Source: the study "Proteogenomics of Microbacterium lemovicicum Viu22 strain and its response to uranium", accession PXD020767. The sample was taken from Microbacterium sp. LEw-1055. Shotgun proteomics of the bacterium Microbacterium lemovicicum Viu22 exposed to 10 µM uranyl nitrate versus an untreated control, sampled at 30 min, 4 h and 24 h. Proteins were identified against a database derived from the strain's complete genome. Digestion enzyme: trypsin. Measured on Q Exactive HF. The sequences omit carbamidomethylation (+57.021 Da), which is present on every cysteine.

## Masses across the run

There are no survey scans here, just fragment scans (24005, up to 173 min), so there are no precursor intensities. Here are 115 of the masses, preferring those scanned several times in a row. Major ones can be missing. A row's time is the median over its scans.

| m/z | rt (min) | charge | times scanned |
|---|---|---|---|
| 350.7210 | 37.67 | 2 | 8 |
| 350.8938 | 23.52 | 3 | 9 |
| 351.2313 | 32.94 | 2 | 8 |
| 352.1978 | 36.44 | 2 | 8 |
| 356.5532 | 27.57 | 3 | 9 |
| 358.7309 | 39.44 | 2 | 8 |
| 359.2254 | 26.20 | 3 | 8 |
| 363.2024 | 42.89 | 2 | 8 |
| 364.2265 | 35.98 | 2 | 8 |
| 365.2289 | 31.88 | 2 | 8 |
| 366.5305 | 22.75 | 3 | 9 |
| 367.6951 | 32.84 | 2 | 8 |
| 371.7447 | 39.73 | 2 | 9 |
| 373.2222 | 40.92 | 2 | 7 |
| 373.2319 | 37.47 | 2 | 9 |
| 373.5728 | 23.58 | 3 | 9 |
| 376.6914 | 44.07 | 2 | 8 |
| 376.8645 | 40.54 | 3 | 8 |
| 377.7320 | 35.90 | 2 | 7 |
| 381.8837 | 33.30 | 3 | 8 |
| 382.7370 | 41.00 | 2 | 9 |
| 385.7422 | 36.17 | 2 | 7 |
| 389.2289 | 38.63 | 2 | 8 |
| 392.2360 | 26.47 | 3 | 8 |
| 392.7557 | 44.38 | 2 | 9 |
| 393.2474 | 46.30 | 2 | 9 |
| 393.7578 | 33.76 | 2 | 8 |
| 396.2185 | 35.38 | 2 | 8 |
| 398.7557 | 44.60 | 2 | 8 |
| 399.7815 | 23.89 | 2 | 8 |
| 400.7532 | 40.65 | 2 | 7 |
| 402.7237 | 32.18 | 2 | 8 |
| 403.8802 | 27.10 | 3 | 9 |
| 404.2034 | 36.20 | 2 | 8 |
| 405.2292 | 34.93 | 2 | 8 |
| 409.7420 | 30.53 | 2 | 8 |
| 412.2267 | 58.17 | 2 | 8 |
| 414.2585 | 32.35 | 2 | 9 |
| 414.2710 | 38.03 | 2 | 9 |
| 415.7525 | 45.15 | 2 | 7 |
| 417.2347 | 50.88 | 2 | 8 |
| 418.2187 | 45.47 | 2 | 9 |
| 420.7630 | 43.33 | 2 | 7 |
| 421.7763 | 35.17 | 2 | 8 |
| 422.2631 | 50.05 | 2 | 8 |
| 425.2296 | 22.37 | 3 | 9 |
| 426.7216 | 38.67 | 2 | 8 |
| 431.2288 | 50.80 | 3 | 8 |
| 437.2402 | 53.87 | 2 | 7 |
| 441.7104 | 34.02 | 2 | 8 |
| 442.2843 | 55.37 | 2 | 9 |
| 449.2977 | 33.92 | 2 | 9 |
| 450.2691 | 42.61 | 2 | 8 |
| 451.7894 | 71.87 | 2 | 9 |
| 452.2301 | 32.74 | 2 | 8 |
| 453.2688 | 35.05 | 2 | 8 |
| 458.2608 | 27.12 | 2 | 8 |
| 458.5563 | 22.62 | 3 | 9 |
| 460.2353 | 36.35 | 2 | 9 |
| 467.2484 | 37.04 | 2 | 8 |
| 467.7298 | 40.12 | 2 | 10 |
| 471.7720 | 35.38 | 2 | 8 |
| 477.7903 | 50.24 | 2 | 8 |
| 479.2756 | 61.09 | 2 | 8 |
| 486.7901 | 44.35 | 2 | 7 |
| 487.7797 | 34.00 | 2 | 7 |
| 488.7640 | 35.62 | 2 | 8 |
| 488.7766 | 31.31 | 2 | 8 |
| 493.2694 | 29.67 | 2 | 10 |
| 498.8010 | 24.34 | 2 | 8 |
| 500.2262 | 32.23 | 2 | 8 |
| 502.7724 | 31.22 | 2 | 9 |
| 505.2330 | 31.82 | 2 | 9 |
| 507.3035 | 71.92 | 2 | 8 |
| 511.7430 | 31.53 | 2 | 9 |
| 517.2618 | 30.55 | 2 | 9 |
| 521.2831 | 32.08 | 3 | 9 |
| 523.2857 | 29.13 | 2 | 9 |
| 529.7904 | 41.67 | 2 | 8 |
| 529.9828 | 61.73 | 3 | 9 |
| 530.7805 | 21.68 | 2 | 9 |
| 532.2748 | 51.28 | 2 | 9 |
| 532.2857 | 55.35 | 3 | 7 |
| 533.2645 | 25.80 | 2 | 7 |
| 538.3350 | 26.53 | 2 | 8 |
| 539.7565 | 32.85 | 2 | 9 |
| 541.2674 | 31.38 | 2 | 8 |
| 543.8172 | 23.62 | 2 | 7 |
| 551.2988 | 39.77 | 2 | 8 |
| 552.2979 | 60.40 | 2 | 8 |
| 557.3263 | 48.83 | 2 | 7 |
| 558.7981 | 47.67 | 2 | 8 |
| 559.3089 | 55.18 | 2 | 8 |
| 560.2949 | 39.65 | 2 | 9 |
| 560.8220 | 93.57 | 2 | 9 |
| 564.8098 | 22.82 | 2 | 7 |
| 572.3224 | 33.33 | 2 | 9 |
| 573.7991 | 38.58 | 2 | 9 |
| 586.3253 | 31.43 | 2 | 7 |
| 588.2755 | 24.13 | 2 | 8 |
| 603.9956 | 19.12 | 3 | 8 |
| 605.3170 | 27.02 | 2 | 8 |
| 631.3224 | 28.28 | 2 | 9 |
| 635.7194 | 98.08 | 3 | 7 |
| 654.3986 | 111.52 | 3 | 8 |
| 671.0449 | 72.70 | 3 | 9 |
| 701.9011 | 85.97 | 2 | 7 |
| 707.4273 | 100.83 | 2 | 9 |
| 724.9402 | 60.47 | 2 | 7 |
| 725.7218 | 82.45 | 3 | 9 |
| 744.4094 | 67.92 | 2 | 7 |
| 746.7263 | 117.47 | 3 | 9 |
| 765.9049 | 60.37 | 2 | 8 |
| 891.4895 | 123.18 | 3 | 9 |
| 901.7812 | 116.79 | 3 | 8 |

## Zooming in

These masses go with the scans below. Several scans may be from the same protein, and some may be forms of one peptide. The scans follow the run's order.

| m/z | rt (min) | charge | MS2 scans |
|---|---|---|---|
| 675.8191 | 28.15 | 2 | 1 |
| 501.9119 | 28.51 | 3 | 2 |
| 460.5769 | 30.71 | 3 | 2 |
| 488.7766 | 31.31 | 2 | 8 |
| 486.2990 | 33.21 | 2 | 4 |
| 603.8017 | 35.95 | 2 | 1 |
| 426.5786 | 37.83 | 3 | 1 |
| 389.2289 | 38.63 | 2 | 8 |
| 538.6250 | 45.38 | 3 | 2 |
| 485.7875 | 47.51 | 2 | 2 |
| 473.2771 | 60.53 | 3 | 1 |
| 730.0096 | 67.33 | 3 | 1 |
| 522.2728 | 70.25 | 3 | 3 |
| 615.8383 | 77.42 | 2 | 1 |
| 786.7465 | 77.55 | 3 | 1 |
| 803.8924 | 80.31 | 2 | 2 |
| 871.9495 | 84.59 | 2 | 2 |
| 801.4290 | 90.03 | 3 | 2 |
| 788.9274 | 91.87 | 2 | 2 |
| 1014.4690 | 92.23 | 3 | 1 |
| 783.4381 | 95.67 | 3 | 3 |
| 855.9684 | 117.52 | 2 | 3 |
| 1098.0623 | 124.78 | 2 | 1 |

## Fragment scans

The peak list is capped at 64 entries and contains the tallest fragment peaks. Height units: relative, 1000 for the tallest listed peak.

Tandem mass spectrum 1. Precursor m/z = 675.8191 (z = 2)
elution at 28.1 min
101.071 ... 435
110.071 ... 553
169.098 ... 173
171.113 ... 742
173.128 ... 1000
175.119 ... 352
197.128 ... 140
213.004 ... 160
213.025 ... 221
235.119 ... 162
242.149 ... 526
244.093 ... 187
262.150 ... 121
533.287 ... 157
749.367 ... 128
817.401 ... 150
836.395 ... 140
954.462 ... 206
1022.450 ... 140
Explained peaks: y1 175.12, y4 533.29, y6 749.37, y7 836.40, y9 1022.45, a2 173.13, immonium Q 101.07
Top hit: TVQDASTDQMVR
Assignment confidence: 90%

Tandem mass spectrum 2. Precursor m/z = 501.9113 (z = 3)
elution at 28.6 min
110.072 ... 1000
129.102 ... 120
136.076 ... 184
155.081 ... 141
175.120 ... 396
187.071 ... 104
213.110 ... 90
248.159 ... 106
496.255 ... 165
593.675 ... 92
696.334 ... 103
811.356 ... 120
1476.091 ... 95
Explained peaks: y1 175.12, y4 496.26, y6 696.33, y7 811.36, int AD 187.07, immonium H 110.07, immonium Y 136.08
Top hit: HKNELADAESYAR
Assignment confidence: 90%

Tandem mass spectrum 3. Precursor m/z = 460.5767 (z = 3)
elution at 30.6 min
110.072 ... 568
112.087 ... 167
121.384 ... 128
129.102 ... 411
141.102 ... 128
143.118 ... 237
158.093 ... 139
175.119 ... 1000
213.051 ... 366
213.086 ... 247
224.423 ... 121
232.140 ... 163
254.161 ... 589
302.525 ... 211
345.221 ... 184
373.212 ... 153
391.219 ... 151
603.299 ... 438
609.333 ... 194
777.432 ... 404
Explained peaks: y1 175.12, y2 232.14, y3 345.22, y5 609.33, y7 777.43, b2 254.16, b3 391.22, b5 603.30, y1-NH3 158.09, b3-H2O 373.21, int PD 213.09, immonium H 110.07, immonium R-NH3 112.09
Top hit: RPHPDPATYLGR
Assignment confidence: 99%

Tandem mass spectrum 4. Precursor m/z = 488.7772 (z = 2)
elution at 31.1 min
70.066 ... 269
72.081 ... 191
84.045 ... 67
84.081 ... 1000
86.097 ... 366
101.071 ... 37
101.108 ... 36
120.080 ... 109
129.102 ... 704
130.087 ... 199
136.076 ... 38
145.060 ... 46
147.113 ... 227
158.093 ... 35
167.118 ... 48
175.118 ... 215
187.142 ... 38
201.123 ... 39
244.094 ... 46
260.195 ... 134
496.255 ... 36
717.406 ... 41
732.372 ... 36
Explained peaks: y1 147.11, y2 260.20, y6 717.41, y1-H2O 129.10, y1-NH3 130.09, a1 101.11, immonium Q-NH3 84.05, immonium K-NH3 84.08, immonium L/I 86.10, immonium Q 101.07
Top hit: KMTLQDLK
Assignment confidence: 70%

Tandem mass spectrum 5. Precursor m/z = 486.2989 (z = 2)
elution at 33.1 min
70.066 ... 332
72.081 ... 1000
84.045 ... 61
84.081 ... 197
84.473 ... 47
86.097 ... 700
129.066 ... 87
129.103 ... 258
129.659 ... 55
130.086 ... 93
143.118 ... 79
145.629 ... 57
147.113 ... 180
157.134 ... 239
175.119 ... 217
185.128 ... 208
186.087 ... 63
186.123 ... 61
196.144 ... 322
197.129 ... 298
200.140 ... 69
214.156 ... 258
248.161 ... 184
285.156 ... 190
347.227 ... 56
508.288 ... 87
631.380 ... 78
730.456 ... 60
Explained peaks: y1 147.11, y2 248.16, y3 347.23, y6 631.38, y7 730.46, y1-H2O 129.10, y1-NH3 130.09, b5-H2O 508.29, a2 214.16, int AN 186.09, int VAN 285.16, immonium V 72.08, immonium Q-NH3 84.05, immonium K-NH3 84.08, immonium L/I 86.10
Top hit: QIVANVVTK
Assignment confidence: 99%

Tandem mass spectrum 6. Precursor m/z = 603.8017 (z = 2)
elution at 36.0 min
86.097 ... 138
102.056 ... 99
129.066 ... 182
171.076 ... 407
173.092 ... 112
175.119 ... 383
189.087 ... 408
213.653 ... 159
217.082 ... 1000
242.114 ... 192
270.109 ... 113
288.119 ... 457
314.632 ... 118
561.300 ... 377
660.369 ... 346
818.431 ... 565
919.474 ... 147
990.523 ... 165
Explained peaks: y1 175.12, y5 561.30, y6 660.37, y8 818.43, y10 990.52, b2 217.08, b3 288.12, b3-H2O 270.11, a2 189.09, int AT 173.09, immonium E 102.06
Top hit: TDATSAVAESVR
Assignment confidence: 99%

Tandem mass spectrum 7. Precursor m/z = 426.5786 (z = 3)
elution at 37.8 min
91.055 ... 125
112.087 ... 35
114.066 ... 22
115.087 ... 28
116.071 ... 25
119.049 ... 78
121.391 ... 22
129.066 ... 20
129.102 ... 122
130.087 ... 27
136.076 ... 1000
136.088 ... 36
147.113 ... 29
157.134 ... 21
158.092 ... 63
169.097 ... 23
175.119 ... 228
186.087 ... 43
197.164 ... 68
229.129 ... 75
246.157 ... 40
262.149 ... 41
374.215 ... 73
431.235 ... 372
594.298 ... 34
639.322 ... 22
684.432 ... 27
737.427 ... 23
Explained peaks: y1 175.12, y2 246.16, y4 374.22, y5 431.24, y6 594.30, b6 684.43, y1-NH3 158.09, y2-NH3 229.13, int GA 129.07, int GGA 186.09, immonium R-NH3 112.09, immonium Y 136.08
Top hit: KIIIDTYGGAAR
Assignment confidence: 90%

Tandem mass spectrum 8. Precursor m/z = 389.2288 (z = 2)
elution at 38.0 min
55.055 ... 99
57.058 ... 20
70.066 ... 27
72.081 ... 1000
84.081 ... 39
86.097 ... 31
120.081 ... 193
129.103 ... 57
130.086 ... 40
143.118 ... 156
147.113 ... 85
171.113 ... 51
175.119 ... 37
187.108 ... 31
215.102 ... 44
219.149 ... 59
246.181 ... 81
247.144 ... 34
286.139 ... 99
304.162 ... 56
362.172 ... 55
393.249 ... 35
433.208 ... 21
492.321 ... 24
Explained peaks: y1 147.11, y2 246.18, y3 393.25, y4 492.32, b2 171.11, b3 286.14, y1-H2O 129.10, y1-NH3 130.09, a2 143.12, int DV-CO 187.11, int DV 215.10, int VF-CO 219.15, int VF 247.14, int DVF 362.17, int ADVF 433.21, immonium V 72.08, immonium K-NH3 84.08, immonium F 120.08
Top hit: VADVFVK
Assignment confidence: 99%

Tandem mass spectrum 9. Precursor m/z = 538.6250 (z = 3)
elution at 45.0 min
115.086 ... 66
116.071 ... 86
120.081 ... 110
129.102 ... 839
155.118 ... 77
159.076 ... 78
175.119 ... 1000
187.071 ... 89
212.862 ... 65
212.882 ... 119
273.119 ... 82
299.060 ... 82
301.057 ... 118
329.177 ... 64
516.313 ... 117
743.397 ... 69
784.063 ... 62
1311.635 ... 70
Explained peaks: y1 175.12, y4 516.31, y13 2+ 743.40, y2-NH3 273.12
Top hit: KADAEREAQVLLDR
Assignment confidence: 60%

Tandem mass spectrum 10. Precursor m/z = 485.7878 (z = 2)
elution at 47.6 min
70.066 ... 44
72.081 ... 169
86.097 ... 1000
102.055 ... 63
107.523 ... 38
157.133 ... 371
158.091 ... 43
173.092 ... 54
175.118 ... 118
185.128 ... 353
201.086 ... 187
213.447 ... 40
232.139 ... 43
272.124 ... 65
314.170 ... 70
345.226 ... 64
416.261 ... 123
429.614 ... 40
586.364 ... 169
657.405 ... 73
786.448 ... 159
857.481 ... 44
Explained peaks: y1 175.12, y2 232.14, y3 345.23, y4 416.26, y6 586.36, y7 657.41, y8 786.45, y9 857.48, b2 185.13, b3 314.17, y1-NH3 158.09, a2 157.13, int AE-CO 173.09, int AE 201.09, int AEA 272.12, immonium V 72.08, immonium L/I 86.10, immonium E 102.06
Top hit: LAEAVAALGR
Assignment confidence: 95%

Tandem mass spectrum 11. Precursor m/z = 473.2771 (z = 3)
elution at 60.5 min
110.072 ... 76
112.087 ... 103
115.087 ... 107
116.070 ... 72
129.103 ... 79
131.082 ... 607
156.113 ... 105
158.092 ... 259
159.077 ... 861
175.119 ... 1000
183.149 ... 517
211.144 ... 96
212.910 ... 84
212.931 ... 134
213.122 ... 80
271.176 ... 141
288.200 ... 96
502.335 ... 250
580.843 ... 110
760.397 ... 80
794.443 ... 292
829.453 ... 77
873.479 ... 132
Explained peaks: y1 175.12, y2 288.20, y4 502.34, y6 794.44, y9 2+ 580.84, b2 159.08, y1-NH3 158.09, y2-NH3 271.18, a2 131.08, int PI-CO 183.15, int PI 211.14, int PIRYET 760.40, immonium R-NH3 112.09
Top hit: TGVPIRYETILR
Assignment confidence: 99%

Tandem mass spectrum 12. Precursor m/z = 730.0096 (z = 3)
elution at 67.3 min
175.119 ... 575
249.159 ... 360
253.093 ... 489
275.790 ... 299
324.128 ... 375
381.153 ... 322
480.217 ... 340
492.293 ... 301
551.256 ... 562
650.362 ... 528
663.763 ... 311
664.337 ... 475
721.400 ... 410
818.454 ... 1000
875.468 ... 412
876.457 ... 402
Explained peaks: y1 175.12, y4 492.29, y6 650.36, y7 721.40, y8 818.45, y9 875.47, b2 253.09, b3 324.13, b4 381.15, b5 480.22, b6 551.26, b7 664.34
Top hit: DHAGVALTEGSDCGPAGTGFLR
Assignment confidence: 99%

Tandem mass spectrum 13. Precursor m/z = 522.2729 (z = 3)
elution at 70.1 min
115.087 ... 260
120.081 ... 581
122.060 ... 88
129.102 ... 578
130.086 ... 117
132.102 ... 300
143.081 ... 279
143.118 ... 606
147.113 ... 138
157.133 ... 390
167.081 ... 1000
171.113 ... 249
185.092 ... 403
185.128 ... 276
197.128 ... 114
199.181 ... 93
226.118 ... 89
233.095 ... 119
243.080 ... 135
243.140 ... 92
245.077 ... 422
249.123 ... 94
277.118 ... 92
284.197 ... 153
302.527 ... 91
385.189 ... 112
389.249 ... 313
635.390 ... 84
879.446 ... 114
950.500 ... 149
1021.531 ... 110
Explained peaks: y1 147.11, y3 389.25, y5 635.39, y7 879.45, y8 950.50, y9 1021.53, y1-H2O 129.10, y1-NH3 130.09, b2-H2O 243.08, a2 233.10, int GLL 284.20, immonium F 120.08
Top hit: EMGLLAADEFVNKK
Assignment confidence: 90%

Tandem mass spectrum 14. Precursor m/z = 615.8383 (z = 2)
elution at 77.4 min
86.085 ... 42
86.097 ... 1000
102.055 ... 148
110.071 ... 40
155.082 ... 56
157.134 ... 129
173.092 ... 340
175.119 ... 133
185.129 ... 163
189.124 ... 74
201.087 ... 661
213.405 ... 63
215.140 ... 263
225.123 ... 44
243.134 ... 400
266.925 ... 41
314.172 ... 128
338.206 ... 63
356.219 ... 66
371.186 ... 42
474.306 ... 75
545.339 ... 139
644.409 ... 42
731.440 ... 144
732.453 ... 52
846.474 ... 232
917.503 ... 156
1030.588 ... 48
Explained peaks: y1 175.12, y4 474.31, y5 545.34, y6 644.41, y7 731.44, y8 846.47, y9 917.50, y10 1030.59, b2 201.09, b3 314.17, a2 173.09, int LA-CO 157.13, int LA 185.13, int EL-CO 215.14, int EL-H2O 225.12, int EL 243.13, immonium L/I 86.10, immonium E 102.06
Top hit: AELADSVASVLR
Assignment confidence: 99%

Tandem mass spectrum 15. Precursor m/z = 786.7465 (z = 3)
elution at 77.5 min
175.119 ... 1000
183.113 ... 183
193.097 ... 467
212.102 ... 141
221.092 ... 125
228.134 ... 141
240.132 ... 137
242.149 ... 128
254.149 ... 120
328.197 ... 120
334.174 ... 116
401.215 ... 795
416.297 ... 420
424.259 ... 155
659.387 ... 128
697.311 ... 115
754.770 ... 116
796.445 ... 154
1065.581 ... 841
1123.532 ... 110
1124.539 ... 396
Explained peaks: y1 175.12, y3 416.30, y6 659.39, y7 796.45, y10 1065.58, b3 228.13, int GY-CO 193.10, int GY 221.09, int GAL 242.15
Top hit: GVAGALLATGFGYDPATHAGDLKR
Assignment confidence: 90%

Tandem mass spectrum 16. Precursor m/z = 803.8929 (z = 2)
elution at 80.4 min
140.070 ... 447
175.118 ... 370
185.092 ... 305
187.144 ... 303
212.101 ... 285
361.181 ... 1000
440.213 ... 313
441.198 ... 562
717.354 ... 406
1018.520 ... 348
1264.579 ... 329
Explained peaks: y1 175.12, y3 361.18, y7 717.35, y10 1018.52, y12 1264.58, b2-H2O 212.10, b4-H2O 440.21, b4-NH3 441.20
Top hit: QTLDMSTLAGIDEGR
Assignment confidence: 90%

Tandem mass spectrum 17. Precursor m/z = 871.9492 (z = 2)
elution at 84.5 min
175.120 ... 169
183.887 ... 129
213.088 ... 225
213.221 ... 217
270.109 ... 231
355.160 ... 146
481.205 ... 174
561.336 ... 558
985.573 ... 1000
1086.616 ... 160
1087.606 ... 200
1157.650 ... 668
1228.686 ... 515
Explained peaks: y1 175.12, y5 561.34, y9 985.57, y10 1086.62, y11 1157.65, y12 1228.69, int PD 213.09, int GPD 270.11, int PDAA 355.16
Top hit: SSGPDAAATPLVDALTTR
Assignment confidence: 90%

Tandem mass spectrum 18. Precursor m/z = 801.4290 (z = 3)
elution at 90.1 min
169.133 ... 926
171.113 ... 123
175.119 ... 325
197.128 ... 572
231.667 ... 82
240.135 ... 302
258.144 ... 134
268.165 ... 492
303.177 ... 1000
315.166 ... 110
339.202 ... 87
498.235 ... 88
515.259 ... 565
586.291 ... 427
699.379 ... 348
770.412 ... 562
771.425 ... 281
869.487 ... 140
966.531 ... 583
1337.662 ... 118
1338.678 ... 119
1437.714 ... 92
Explained peaks: y1 175.12, y3 303.18, y5 515.26, y6 586.29, y7 699.38, y8 770.41, y9 869.49, y10 966.53, b2 171.11, b3 258.14, b13 1337.66, y5-NH3 498.24, b3-H2O 240.14, b4-H2O 339.20, int VP-CO 169.13, int VP 197.13, int PVA 268.17, int GSVA 315.17
Top hit: LGSVAQELLHSSDVPVALAPDGAR
Assignment confidence: 90%

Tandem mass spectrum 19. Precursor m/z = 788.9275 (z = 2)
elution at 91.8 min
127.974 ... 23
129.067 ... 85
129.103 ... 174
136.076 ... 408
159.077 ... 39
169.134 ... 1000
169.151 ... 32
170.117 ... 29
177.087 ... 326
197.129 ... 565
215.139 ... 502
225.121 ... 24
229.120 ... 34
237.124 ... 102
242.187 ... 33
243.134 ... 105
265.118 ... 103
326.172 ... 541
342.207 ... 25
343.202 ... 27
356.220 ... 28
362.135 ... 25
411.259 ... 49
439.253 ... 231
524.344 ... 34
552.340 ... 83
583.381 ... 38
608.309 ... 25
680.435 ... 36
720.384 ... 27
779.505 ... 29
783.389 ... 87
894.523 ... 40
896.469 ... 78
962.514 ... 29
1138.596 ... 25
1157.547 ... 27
Explained peaks: y2 177.09, y7 783.39, y8 896.47, y10 1138.60, b2 243.13, b4 439.25, y2-H2O 159.08, b2-H2O 225.12, a2 215.14, a4 411.26, int PVE 326.17, int EIL 356.22, int PVEIL 552.34, int PVEILK 680.44, immonium Y 136.08
Top hit: EIPVEILKVDTYTG
Assignment confidence: 90%

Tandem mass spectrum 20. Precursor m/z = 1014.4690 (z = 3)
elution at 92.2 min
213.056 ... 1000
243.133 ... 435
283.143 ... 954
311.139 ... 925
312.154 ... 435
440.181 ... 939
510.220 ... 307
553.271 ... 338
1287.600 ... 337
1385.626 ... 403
Explained peaks: y13 1287.60, b2 311.14, b3 440.18, b4 553.27, y2-H2O 243.13, a2 283.14, int PVD 312.15, int PPAED 510.22
Top hit: YFELYDAQQSPVDTPPAEDAAKGEGTEL
Assignment confidence: 60%

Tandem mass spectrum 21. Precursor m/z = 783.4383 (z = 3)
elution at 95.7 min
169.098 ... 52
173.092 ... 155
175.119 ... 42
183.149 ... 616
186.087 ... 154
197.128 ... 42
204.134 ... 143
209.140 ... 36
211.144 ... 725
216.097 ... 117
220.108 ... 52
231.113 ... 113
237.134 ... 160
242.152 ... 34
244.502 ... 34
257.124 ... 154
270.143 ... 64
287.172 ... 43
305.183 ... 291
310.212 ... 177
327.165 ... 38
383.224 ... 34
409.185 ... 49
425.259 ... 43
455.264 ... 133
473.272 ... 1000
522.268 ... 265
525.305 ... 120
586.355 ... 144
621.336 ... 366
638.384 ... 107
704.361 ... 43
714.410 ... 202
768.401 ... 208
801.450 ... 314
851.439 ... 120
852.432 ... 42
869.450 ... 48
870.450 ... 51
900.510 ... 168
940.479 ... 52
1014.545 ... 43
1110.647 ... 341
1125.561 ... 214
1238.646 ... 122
Explained peaks: y2 204.13, y3 305.18, y5 473.27, y6 586.36, y8 714.41, y9 801.45, y10 900.51, y12 1110.65, b2 237.13, b4 409.19, b5 522.27, b6 621.34, b7 768.40, b8 869.45, b9 940.48, b11 1125.56, b12 1238.65, y3-H2O 287.17, y5-H2O 455.26, b8-H2O 851.44, a2 209.14, int PA 169.10, int TA 173.09, int LP-CO 183.15, int GQ 186.09, int LP 211.14, int SGA 216.10, int AGQ 257.12, int PAT 270.14, int PLV 310.21, int PATG 327.17, int PLVSGA 525.31, b8 isotope 870.45
Top hit: VHGDLVFTAGQLPLVSGALPATGK
Assignment confidence: 99%

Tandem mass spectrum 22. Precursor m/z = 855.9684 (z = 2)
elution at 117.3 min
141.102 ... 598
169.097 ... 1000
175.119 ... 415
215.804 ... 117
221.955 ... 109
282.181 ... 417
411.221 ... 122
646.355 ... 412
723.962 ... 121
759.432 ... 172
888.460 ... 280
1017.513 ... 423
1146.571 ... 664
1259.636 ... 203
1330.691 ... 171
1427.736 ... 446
Explained peaks: y1 175.12, y6 646.36, y7 759.43, y9 1017.51, y10 1146.57, y11 1259.64, y12 1330.69, y13 1427.74, int PA-CO 141.10, int PA 169.10, int IPA 282.18, int PALE 411.22
Top hit: LGIPALEEELSAAIER
Assignment confidence: 99%

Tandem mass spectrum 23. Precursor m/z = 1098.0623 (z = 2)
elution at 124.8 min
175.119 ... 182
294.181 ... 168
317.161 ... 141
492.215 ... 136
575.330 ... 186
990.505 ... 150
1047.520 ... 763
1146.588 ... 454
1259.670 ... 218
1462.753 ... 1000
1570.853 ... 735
Explained peaks: y1 175.12, y5 575.33, y9 990.51, y10 1047.52, y11 1146.59, y12 1259.67, y15 1570.85
Top hit: GGTFFDPTLLVGATQDMVVAR
Assignment confidence: 90%

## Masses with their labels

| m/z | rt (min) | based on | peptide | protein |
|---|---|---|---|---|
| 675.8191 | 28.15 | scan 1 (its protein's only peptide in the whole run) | TVQDASTDQMVR | Fumarylacetoacetate hydrolase family protein (A0AAJ5V8H9) (rests on one peptide) |
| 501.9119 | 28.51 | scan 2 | HKNELADAESYAR | - |
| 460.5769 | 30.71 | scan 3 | RPHPDPATYLGR | - |
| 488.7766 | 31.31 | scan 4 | KMTLQDLK (uncertain) | - |
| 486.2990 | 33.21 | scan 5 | QIVANVVTK | - |
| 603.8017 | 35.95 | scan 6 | TDATSAVAESVR | - |
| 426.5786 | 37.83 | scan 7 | KIIIDTYGGAAR | - |
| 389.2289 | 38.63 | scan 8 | VADVFVK | sucC |
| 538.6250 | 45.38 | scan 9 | KADAEREAQVLLDR (uncertain) | - |
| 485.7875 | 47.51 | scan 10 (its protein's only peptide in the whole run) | LAEAVAALGR | Peptidase M20 (A0A4Y3QLD6) (rests on one peptide) |
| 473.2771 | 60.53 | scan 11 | TGVPIRYETILR | - |
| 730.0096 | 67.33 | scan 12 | DHAGVALTEGSDCGPAGTGFLR | - |
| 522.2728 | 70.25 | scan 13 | EMGLLAADEFVNKK | Aldehyde dehydrogenase family protein (A0A4Y3QP49) |
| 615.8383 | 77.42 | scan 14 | AELADSVASVLR | - |
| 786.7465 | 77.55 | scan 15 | GVAGALLATGFGYDPATHAGDLKR | - |
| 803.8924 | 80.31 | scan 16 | QTLDMSTLAGIDEGR | - |
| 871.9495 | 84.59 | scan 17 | SSGPDAAATPLVDALTTR | - |
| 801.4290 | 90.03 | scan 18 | LGSVAQELLHSSDVPVALAPDGAR | - |
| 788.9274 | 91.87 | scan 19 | EIPVEILKVDTYTG | - |
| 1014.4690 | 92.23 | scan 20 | YFELYDAQQSPVDTPPAEDAAKGEGTEL (uncertain) | - |
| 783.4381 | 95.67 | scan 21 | VHGDLVFTAGQLPLVSGALPATGK | - |
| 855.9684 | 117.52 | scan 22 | LGIPALEEELSAAIER | - |
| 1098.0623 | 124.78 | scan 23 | GGTFFDPTLLVGATQDMVVAR | - |